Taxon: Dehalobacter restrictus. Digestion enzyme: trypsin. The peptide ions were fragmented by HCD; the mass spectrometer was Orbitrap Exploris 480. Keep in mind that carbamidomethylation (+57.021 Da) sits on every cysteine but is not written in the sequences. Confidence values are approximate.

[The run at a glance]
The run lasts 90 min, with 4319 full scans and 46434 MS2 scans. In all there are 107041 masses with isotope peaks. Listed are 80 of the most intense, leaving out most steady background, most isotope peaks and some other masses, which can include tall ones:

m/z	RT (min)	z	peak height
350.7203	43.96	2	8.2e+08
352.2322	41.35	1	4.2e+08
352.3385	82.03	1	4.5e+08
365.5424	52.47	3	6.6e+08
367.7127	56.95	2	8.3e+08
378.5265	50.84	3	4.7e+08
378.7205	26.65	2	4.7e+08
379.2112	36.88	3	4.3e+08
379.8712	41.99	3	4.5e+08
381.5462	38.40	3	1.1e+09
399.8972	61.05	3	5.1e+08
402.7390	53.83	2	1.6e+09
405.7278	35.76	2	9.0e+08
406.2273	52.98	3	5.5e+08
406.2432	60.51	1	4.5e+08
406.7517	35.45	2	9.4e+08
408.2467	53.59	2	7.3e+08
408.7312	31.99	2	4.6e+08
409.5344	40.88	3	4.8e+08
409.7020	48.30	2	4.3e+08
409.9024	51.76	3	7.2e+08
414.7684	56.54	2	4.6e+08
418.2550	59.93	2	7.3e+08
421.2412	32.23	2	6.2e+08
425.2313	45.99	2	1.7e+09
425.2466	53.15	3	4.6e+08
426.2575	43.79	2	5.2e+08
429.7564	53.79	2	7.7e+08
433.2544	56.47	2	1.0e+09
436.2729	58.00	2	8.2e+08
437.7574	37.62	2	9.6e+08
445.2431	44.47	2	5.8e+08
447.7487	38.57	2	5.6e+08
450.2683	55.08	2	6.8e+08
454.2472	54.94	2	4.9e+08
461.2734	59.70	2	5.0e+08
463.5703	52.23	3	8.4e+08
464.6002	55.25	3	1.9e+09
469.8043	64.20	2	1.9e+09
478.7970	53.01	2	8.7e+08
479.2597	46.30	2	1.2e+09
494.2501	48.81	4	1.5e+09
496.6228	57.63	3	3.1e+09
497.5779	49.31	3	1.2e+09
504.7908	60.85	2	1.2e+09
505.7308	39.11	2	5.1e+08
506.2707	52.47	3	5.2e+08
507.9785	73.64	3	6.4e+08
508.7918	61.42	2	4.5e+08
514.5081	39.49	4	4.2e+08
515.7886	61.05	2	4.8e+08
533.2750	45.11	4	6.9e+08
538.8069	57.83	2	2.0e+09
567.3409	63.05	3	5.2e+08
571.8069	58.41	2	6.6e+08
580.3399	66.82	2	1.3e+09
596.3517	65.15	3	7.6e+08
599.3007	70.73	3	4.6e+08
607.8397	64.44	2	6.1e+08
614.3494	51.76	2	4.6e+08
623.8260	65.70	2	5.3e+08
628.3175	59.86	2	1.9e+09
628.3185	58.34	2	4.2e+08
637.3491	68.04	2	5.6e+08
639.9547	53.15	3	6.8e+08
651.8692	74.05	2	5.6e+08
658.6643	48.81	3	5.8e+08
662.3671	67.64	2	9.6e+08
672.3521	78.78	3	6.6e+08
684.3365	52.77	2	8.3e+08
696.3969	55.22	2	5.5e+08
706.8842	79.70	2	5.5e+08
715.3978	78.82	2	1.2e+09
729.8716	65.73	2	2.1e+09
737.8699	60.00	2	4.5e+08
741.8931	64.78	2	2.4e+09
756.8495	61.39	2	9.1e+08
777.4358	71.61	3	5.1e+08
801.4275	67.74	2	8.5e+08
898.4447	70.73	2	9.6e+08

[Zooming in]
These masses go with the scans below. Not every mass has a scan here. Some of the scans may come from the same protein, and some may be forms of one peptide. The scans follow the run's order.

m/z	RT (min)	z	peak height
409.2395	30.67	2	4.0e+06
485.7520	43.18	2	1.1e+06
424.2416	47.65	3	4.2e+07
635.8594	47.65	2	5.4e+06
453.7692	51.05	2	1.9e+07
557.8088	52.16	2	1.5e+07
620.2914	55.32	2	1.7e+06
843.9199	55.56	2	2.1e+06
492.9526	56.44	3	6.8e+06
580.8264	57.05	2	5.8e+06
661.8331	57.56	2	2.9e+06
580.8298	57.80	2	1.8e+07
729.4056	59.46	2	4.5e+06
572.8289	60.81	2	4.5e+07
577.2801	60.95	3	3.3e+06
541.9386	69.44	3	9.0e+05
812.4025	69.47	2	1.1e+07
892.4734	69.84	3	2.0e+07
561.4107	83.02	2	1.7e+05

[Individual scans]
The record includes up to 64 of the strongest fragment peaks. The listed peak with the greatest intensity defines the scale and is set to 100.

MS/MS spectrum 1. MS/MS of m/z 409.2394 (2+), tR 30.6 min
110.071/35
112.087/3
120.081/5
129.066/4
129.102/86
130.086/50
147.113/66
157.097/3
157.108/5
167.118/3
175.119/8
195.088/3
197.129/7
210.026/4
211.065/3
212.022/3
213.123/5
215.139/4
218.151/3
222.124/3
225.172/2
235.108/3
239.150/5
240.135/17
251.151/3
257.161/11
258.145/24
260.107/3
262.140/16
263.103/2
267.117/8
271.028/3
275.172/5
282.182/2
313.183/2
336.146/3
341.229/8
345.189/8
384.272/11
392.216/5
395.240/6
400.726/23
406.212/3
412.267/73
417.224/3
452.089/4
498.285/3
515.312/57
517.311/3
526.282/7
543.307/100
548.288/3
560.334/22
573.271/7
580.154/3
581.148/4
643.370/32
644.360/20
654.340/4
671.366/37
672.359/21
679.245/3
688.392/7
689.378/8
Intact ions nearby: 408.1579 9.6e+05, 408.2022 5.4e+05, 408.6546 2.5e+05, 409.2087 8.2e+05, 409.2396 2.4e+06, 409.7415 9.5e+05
Fragment annotation: 147.113 y1, 275.172 y2, 406.212 y3, 548.288 y5, 341.229 b3, 412.267 b4, 543.307 b5, 671.366 b6, 129.102 y1-H2O, 130.086 y1-NH3, 257.161 y2-H2O, 258.145 y2-NH3, 395.240 b4-NH3, 526.282 b5-NH3, 654.340 b6-NH3, 384.272 a4, 515.312 a5, 643.370 a6, 400.726 precursor-NH3^2, 260.107 int. MQ, 112.087 imm. R-NH3
Ranked matches:
1. RIAAMQK [0.99]

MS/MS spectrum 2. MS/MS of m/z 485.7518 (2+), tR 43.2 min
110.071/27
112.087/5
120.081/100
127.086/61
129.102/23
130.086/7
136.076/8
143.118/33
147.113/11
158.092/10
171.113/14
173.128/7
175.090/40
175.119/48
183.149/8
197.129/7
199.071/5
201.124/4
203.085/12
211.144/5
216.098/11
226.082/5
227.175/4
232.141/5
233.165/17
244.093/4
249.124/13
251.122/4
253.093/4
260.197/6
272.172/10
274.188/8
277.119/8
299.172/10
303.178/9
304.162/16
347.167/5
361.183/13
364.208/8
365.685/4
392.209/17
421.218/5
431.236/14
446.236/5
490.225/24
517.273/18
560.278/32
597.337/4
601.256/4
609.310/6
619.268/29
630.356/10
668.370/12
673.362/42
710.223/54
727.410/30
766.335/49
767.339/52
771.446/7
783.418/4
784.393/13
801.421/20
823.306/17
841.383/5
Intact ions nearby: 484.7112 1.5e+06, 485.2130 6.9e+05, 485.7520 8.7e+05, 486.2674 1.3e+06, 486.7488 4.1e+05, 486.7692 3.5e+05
Fragment annotation: 175.119 y1, 347.167 y3, 446.236 y4, 517.273 y5, 630.356 y6, 727.410 y7, 364.208 y7^2, 244.093 b2, 158.092 y1-NH3, 226.082 b2-H2O, 216.098 a2, 112.087 imm. R-NH3
Ranked matches:
1. NEPLAVGDR [0.90]
Apparently also in the isolation window: AMFEEGER, charge 2, m/z 484.71; its peaks: 203.085 b2, 304.162 y2, 361.183 y3, 490.225 y4, 619.268 y5, 766.335 y6

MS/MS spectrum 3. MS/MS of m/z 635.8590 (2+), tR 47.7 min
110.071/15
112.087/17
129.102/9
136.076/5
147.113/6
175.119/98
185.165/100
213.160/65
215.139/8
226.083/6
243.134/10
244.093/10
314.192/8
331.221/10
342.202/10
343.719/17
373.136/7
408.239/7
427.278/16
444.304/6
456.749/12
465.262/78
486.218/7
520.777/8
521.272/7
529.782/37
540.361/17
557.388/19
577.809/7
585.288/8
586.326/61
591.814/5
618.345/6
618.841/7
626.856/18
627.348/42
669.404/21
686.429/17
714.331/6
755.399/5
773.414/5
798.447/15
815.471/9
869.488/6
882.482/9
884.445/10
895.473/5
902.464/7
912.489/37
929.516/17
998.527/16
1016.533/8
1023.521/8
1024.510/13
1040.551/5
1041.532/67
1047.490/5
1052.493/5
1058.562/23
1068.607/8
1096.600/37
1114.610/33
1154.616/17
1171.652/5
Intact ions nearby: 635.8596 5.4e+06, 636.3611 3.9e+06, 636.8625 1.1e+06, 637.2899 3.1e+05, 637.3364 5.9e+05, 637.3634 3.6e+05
Fragment annotation: 175.119 y1, 331.221 y2, 444.304 y3, 557.388 y4, 686.429 y5, 343.719 y5^2, 815.471 y6, 408.239 y6^2, 929.516 y7, 465.262 y7^2, 1058.562 y8, 529.782 y8^2, 1171.652 y9, 586.326 y9^2, 213.160 b2, 342.202 b3, 585.288 b5, 714.331 b6, 1096.600 b9, 314.192 y2-NH3, 427.278 y3-NH3, 540.361 y4-NH3, 669.404 y5-NH3, 798.447 y6-NH3, 912.489 y7-NH3, 456.749 y7-NH3^2, 1040.551 y8-H2O, 1041.532 y8-NH3, 520.777 y8-H2O^2, 521.272 y8-NH3^2, 1154.616 y9-NH3, 577.809 y9-NH3^2, 185.165 a2, 1068.607 a9, 626.856 precursor-H2O^2, 627.348 precursor-NH3^2, 215.139 int. LE-CO, 226.083 int. EN-H2O, 243.134 int. LE, 244.093 int. EN, 373.136 int. ENE, 486.218 int. LENE, 112.087 imm. R-NH3
Ranked matches:
1. VLENEEILRR [0.99]

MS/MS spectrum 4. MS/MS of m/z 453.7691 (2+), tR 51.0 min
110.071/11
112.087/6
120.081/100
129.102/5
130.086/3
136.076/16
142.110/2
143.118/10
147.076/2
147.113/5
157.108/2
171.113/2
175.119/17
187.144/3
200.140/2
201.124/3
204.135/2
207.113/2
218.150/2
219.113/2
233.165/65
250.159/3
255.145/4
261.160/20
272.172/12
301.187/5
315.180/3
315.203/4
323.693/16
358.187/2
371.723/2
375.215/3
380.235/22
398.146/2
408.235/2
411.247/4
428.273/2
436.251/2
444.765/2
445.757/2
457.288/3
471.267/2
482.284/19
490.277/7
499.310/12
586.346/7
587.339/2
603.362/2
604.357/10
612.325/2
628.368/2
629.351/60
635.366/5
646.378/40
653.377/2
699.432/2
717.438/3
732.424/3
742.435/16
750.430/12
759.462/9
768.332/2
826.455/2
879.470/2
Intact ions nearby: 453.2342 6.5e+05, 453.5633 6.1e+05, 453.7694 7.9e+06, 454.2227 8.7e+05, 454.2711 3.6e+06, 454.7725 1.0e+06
Fragment annotation: 175.119 y1, 272.172 y2, 428.273 y3, 499.310 y4, 250.159 y4^2, 646.378 y5, 323.693 y5^2, 759.462 y6, 380.235 y6^2, 261.160 b2, 635.366 b5, 732.424 b6, 157.108 y1-H2O, 255.145 y2-NH3, 411.247 y3-NH3, 482.284 y4-NH3, 629.351 y5-NH3, 315.180 y5-NH3^2, 742.435 y6-NH3, 371.723 y6-NH3^2, 233.165 a2, 444.765 precursor-H2O^2, 219.113 int. FA, 375.215 int. FAR, 112.087 imm. R-NH3, 120.081 imm. F
Ranked matches:
1. FLFARPR [0.99]

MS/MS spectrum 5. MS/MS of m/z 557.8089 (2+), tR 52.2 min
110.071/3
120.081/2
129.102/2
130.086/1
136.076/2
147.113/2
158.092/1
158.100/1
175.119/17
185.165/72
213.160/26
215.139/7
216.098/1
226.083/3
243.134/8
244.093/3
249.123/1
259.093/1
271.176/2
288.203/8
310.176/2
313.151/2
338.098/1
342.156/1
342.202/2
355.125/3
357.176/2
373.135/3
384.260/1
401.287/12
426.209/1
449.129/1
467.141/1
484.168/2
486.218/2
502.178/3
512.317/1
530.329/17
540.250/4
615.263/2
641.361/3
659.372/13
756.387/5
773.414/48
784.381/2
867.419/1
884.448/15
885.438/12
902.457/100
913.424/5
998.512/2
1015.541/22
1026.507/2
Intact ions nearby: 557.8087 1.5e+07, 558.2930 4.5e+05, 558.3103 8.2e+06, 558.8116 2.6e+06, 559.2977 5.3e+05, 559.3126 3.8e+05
Relative to scan 3, the neutral mass is about 156.10 Da lighter. The peaks in common include that scan's b2, b3 and y1. Moved by the same mass: that scan's y3 to 288.203 (y2 here), y4 to 401.287 (y3 here), y5 to 530.329 (y4 here), y6 to 659.372 (y5 here), y7 to 773.414 (y6 here).
Fragment annotation: 175.119 y1, 288.203 y2, 401.287 y3, 530.329 y4, 659.372 y5, 773.414 y6, 902.457 y7, 1015.541 y8, 213.160 b2, 342.202 b3, 158.092 y1-NH3, 271.176 y2-NH3, 384.260 y3-NH3, 512.317 y4-H2O, 641.361 y5-H2O, 756.387 y6-NH3, 884.448 y7-H2O, 885.438 y7-NH3, 998.512 y8-NH3, 185.165 a2, 215.139 int. LE-CO, 216.098 int. EN-CO, 226.083 int. EN-H2O, 243.134 int. LE, 244.093 int. EN, 259.093 int. EE, 355.125 int. ENE-H2O, 357.176 int. LEN, 373.135 int. ENE, 486.218 int. LENE, 502.178 int. ENEE
Ranked matches:
1. VLENEEILR [0.99]

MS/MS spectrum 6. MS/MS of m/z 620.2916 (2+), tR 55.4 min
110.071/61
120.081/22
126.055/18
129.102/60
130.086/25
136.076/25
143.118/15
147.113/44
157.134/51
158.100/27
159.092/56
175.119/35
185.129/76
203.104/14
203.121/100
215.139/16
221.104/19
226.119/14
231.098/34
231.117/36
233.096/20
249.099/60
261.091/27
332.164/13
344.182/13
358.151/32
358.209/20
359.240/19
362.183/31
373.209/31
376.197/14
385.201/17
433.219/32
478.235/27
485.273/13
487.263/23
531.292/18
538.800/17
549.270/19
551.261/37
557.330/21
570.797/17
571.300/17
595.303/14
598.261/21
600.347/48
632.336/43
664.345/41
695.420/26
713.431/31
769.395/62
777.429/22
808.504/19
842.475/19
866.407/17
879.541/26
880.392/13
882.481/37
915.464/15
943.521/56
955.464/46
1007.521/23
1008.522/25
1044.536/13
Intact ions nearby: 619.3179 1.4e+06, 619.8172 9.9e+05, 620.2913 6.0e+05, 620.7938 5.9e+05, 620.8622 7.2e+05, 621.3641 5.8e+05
Fragment annotation: 147.113 y1, 373.209 y3, 866.407 y8, 261.091 b2, 129.102 y1-H2O, 130.086 y1-NH3, 233.096 a2, 136.076 imm. Y
Ranked matches:
1. MEIGAAYMPEK [0.60]
2. none of these [0.40]
Apparently also in the isolation window: MVTEILTQM(ox)R, charge 2, m/z 619.32; its peaks: 175.119 y1, 231.117 b2, 332.164 b3, 551.261 y4, 664.345 y5, 777.429 y6, 1007.521 y8

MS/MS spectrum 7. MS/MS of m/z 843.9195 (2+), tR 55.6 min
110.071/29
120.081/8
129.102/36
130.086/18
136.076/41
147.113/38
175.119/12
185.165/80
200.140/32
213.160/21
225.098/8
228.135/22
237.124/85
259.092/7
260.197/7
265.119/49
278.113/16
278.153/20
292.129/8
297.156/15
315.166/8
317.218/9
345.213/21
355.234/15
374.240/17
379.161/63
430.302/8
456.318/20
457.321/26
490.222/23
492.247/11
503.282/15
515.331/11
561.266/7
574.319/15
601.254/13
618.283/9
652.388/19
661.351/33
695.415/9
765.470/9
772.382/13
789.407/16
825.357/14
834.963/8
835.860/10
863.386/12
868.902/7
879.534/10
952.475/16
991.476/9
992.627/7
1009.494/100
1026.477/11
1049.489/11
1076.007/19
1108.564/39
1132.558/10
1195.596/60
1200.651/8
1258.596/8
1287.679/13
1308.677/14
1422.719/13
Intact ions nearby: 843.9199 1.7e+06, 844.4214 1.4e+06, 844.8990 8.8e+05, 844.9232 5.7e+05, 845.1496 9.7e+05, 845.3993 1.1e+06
Fragment annotation: 147.113 y1, 260.197 y2, 374.240 y3, 503.282 y4, 574.319 y5, 661.351 y6, 789.407 y7, 952.475 y8, 1009.494 y9, 1108.564 y10, 1195.596 y11, 1308.677 y12, 1422.719 y13, 265.119 b2, 379.161 b3, 492.247 b4, 129.102 y1-H2O, 130.086 y1-NH3, 772.382 y7-NH3, 991.476 y9-H2O, 561.266 b5-H2O, 237.124 a2, 200.140 int. NL-CO, 228.135 int. NL, 278.113 int. YN, 292.129 int. YQ, 297.156 int. NLS-H2O, 315.166 int. NLS, 136.076 imm. Y
Ranked matches:
1. TYNLSVGYQSAENIK [0.99]

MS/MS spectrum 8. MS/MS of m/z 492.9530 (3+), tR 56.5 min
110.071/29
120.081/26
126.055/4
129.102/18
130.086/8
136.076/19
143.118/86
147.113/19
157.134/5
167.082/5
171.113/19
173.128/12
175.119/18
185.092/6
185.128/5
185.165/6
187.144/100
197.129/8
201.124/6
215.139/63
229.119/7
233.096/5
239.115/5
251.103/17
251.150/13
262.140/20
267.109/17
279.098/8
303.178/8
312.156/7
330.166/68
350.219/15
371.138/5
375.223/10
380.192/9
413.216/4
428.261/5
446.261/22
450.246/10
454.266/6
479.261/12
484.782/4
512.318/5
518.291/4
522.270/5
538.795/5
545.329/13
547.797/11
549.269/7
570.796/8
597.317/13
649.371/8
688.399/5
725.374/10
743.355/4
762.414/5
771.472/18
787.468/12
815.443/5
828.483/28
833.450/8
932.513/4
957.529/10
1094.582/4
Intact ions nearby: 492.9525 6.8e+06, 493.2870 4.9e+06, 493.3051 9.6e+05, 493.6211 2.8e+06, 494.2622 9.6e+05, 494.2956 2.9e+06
Fragment annotation: 147.113 y1, 262.140 y2, 375.223 y3, 446.261 y4, 545.329 y5, 828.483 y8, 957.529 y9, 479.261 y9^2, 1094.582 y10, 547.797 y10^2, 171.113 b2, 649.371 b6, 833.450 b8, 932.513 b9, 129.102 y1-H2O, 130.086 y1-NH3, 538.795 y10-H2O^2, 815.443 b8-H2O, 143.118 a2, 350.219 int. VLH, 380.192 int. LHE, 454.266 int. PSVVA, 110.071 imm. H
Ranked matches:
1. GIVLHEPSVVAIDK [0.99]

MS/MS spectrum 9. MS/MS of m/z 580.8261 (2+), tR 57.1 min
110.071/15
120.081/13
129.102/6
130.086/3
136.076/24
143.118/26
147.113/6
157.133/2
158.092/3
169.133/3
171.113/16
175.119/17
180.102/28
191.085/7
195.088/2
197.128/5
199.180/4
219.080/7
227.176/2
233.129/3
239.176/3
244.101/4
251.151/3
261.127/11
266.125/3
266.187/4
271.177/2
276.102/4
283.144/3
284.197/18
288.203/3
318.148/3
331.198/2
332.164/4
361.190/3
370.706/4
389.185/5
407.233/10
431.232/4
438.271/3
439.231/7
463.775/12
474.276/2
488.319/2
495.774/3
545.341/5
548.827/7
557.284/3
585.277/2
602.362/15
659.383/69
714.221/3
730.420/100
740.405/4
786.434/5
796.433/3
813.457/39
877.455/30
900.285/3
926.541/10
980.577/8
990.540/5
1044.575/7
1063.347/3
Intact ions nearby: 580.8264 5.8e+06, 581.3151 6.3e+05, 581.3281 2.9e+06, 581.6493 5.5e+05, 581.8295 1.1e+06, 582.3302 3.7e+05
Fragment annotation: 175.119 y1, 288.203 y2, 488.319 y4, 545.341 y5, 602.362 y6, 659.383 y7, 730.420 y8, 877.455 y9, 439.231 y9^2, 990.540 y10, 495.774 y10^2, 171.113 b2, 284.197 b3, 431.232 b4, 158.092 y1-NH3, 271.177 y2-NH3, 813.457 y9-CH4SO, 407.233 y9-CH4SO^2, 926.541 y10-CH4SO, 463.775 y10-CH4SO^2, 266.187 b3-H2O, 438.271 b5-CH4SO, 143.118 a2, 548.827 precursor-CH4SO^2, 191.085 int. M(ox)A-CO, 199.180 int. II-CO, 219.080 int. M(ox)A, 227.176 int. II, 261.127 int. IM(ox), 276.102 int. M(ox)AG, 332.164 int. IM(ox)A, 389.185 int. IM(ox)AG
Ranked matches:
1. GIIM(ox)AGGGSLLR [0.99]

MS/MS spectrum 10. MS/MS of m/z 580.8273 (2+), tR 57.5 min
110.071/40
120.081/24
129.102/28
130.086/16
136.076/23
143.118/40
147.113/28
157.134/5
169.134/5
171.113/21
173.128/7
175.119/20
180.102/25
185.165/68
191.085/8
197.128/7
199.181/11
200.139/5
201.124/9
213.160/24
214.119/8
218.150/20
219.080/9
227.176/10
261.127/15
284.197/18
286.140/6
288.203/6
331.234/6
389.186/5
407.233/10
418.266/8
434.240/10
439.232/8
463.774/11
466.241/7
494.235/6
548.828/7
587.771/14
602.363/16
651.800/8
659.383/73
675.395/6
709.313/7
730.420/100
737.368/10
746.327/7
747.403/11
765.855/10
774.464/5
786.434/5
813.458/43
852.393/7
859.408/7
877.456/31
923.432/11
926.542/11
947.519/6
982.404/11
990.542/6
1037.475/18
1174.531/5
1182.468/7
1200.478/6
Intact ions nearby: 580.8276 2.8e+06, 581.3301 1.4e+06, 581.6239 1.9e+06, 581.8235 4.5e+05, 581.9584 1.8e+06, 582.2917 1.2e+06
Same precursor as scan 9 and at about the same time. Recurring here: scan 9's y1, y2, y6, y7, y8, y9, y9^2 and y10.
Fragment annotation: 175.119 y1, 288.203 y2, 602.363 y6, 659.383 y7, 730.420 y8, 877.456 y9, 439.232 y9^2, 990.542 y10, 171.113 b2, 284.197 b3, 813.458 y9-CH4SO, 407.233 y9-CH4SO^2, 926.542 y10-CH4SO, 143.118 a2, 548.828 precursor-CH4SO^2, 389.186 int. IM(ox)AG
Ranked matches:
1. GIIM(ox)AGGGSLLR [0.99]

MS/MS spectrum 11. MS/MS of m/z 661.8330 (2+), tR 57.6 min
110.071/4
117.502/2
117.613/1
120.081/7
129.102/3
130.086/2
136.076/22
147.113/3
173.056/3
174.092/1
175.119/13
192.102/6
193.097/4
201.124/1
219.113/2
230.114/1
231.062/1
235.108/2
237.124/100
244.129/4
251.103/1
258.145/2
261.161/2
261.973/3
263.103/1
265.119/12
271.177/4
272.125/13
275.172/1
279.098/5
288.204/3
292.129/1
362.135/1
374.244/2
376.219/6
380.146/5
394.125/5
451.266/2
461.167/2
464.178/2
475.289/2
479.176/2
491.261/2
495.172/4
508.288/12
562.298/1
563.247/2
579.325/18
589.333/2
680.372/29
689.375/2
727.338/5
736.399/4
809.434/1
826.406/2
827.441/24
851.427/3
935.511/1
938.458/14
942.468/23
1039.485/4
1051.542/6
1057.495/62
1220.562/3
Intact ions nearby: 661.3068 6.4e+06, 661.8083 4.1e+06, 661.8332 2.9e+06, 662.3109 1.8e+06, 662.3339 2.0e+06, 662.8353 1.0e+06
Fragment annotation: 147.113 y1, 275.172 y2, 376.219 y3, 475.289 y4, 589.333 y5, 736.399 y6, 851.427 y7, 938.458 y8, 1051.542 y9, 173.056 b2, 272.125 b3, 129.102 y1-H2O, 130.086 y1-NH3, 258.145 y2-NH3, 244.129 a3, 120.081 imm. F
Ranked matches:
1. DGVISDFNVTQK [0.90]

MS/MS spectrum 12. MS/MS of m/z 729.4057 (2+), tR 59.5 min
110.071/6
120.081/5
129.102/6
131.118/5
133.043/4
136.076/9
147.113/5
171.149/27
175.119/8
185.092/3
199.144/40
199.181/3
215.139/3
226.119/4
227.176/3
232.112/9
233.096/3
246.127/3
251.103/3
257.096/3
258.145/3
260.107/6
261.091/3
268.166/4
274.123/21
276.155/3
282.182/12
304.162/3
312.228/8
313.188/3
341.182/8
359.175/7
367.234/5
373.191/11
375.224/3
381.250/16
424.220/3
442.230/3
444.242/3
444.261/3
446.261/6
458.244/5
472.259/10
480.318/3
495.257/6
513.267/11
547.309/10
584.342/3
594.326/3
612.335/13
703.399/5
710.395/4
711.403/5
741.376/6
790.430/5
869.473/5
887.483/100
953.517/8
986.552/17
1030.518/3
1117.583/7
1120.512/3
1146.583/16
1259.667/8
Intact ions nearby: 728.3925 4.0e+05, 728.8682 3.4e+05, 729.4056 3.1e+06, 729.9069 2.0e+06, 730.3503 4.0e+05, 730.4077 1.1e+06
Fragment annotation: 147.113 y1, 276.155 y2, 375.224 y3, 446.261 y4, 547.309 y5, 703.399 y7, 790.430 y8, 887.483 y9, 444.242 y9^2, 986.552 y10, 1146.583 y11, 1259.667 y12, 199.144 b2, 312.228 b3, 472.259 b4, 129.102 y1-H2O, 258.145 y2-H2O, 869.473 y9-H2O, 171.149 a2, 444.261 a4, 185.092 int. PS, 232.112 int. CV-CO, 246.127 int. IC-CO, 260.107 int. CV, 274.123 int. IC, 341.182 int. VPSG, 373.191 int. VIC, 442.230 int. PSGVT, 513.267 int. PSGVTA, 133.043 imm. C(cam)
Ranked matches:
1. VVICVPSGVTAVEK [0.99]

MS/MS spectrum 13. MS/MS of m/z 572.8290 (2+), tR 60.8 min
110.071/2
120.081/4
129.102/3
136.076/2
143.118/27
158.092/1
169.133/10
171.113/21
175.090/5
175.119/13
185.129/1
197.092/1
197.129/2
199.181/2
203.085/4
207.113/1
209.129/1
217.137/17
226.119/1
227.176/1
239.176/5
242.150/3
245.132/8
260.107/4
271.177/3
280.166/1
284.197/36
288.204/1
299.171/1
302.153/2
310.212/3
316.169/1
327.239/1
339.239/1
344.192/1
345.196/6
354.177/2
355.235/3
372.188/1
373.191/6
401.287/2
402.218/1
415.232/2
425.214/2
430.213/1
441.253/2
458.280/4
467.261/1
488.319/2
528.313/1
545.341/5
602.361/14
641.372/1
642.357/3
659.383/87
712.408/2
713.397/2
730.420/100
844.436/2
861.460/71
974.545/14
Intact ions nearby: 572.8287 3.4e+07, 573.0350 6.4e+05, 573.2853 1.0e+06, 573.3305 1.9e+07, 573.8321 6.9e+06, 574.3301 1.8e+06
Relative to scan 9, the neutral mass is about 15.99 Da lighter. Shared peaks include that scan's b3, y1, y2, y4, y5, y6, y7 and y8. Shifted by that mass: that scan's b4 to 415.232, y9 to 861.460, y10 to 974.545.
Fragment annotation: 175.119 y1, 288.204 y2, 401.287 y3, 488.319 y4, 545.341 y5, 602.361 y6, 659.383 y7, 730.420 y8, 861.460 y9, 974.545 y10, 171.113 b2, 284.197 b3, 415.232 b4, 158.092 y1-NH3, 271.177 y2-NH3, 528.313 y5-NH3, 641.372 y7-H2O, 642.357 y7-NH3, 712.408 y8-H2O, 713.397 y8-NH3, 844.436 y9-NH3, 143.118 a2, 175.090 int. MA-CO, 199.181 int. II-CO, 203.085 int. MA, 217.137 int. IM-CO, 227.176 int. II, 245.132 int. IM, 260.107 int. MAG, 316.169 int. IMA, 373.191 int. IMAG
Ranked matches:
1. GIIMAGGGSLLR [0.99]

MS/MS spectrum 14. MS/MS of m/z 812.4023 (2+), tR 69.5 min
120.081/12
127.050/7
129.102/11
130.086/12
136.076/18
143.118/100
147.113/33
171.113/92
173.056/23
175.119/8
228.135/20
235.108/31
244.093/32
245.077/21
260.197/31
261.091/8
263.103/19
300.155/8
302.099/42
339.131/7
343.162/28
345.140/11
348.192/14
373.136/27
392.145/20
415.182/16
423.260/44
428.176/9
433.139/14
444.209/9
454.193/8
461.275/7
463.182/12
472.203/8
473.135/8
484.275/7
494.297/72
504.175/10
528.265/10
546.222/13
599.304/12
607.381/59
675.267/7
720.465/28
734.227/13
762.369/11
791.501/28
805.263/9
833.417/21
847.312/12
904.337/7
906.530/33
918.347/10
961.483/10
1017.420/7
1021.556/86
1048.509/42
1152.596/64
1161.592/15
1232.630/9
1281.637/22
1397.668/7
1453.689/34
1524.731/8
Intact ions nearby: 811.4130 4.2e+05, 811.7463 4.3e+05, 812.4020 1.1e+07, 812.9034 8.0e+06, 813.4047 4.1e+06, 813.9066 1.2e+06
Fragment annotation: 147.113 y1, 260.197 y2, 423.260 y3, 494.297 y4, 607.381 y5, 720.465 y6, 791.501 y7, 906.530 y8, 1021.556 y9, 1152.596 y10, 1281.637 y11, 1453.689 y13, 1524.731 y14, 171.113 b2, 228.135 b3, 343.162 b4, 472.203 b5, 904.337 b9, 1017.420 b10, 129.102 y1-H2O, 130.086 y1-NH3, 454.193 b5-H2O, 143.118 a2, 444.209 a5, 173.056 int. GD, 235.108 int. AY, 244.093 int. AGD, 245.077 int. DE, 261.091 int. EM, 300.155 int. DAI, 302.099 int. GDE, 348.192 int. IAY, 373.136 int. AGDE, 415.182 int. DDAI, 433.139 int. GDEM, 461.275 int. IIAY, 136.076 imm. Y
Ranked matches:
1. VAGDEMDDAIIAYIK [0.99]
Apparently also in the isolation window: DFEALSQGVEMIER, charge 2, m/z 812.39; its peaks: 175.119 y1, 263.103 b2, 392.145 b3, 463.182 b4, 833.417 y7, 961.483 y8, 1048.509 y9, 1161.592 y10, 1232.630 y11

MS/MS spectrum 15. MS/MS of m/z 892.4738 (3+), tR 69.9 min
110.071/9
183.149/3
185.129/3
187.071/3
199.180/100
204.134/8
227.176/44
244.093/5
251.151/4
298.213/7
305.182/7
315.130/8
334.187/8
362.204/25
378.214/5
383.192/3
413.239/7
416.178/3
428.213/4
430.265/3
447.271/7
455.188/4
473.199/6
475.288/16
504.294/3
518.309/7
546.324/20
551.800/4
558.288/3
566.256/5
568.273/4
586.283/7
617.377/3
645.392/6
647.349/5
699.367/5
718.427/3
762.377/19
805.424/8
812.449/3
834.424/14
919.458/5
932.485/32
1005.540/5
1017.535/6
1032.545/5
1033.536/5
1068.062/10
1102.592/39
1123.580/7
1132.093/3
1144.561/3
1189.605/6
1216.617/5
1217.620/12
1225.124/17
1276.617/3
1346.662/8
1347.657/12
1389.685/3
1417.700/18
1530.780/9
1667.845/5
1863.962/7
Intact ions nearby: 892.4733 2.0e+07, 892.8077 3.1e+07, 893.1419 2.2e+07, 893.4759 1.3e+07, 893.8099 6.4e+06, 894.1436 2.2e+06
Fragment annotation: 204.134 y2, 305.182 y3, 362.204 y4, 475.288 y5, 546.324 y6, 645.392 y7, 805.424 y8, 1005.540 y10, 1102.592 y11, 551.800 y11^2, 1217.620 y12, 1346.662 y13, 1417.700 y14, 1530.780 y15, 1667.845 y16, 834.424 y16^2, 1863.962 y18, 932.485 y18^2, 1017.535 y20^2, 1068.062 y21^2, 1132.093 y22^2, 1189.605 y23^2, 1225.124 y24^2, 227.176 b2, 298.213 b3, 413.239 b4, 699.367 b7, 812.449 b8, 1123.580 y22-NH3^2, 1216.617 y24-NH3^2, 199.180 a2, 185.129 int. IA, 187.071 int. AD, 244.093 int. DQ, 251.151 int. HL, 315.130 int. ADQ, 334.187 int. PVH, 416.178 int. ADQT, 428.213 int. IADQ, 447.271 int. IPVH, 518.309 int. PVHLA, 647.349 int. PVHLAE, 110.071 imm. H, 1347.657 y13 iso1
Ranked matches:
1. LIADQTGIPVHLAEDPLSCVALGTGK [0.99]

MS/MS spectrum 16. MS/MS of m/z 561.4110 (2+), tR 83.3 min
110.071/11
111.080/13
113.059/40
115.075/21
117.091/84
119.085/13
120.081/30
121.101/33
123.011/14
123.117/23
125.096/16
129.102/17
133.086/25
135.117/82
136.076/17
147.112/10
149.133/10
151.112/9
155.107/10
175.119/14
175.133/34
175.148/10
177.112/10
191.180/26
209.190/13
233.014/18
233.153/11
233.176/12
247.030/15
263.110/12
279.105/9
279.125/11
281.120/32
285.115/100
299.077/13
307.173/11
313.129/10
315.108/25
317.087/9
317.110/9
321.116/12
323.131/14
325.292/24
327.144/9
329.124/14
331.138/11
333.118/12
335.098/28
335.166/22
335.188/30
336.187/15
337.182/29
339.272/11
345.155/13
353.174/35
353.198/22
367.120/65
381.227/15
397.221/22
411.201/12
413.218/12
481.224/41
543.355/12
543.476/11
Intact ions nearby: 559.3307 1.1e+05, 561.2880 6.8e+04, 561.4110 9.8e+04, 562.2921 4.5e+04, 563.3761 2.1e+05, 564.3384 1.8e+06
Fragment annotation: nothing assigned
Ranked matches: unassigned

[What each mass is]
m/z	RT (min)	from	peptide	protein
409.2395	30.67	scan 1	RIAAMQK	mreB
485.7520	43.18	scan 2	NEPLAVGDR	mreB
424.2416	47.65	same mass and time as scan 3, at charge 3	VLENEEILRR	mreB
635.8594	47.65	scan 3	VLENEEILRR	mreB
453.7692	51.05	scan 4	FLFARPR	mreB
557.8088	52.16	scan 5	VLENEEILR	mreB
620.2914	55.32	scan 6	MEIGAAYMPEK (uncertain)	mreB, if the peptide is right
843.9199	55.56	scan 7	TYNLSVGYQSAENIK	mreB
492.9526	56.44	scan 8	GIVLHEPSVVAIDK	a variant or close relative of mreB
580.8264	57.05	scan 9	GIIM(ox)AGGGSLLR	mreB
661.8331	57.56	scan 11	DGVISDFNVTQK	mreB
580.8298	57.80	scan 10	GIIM(ox)AGGGSLLR	mreB
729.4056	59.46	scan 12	VVICVPSGVTAVEK	mreB
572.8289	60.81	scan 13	GIIMAGGGSLLR	mreB
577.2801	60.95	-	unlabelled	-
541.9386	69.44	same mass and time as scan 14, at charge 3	VAGDEMDDAIIAYIK	mreB
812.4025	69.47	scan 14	VAGDEMDDAIIAYIK	mreB
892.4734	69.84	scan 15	LIADQTGIPVHLAEDPLSCVALGTGK	mreB
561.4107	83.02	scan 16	unlabelled	-

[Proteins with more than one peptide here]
- Scans 1, 2, 3, 4, 5, 7, 8, 9, 10, 11, 12, 13, 14 and 15: 12 peptides of Cell shape-determining protein MreB (mreB, A0A857DM47) or of its close relatives. Scan 6 may belong here too.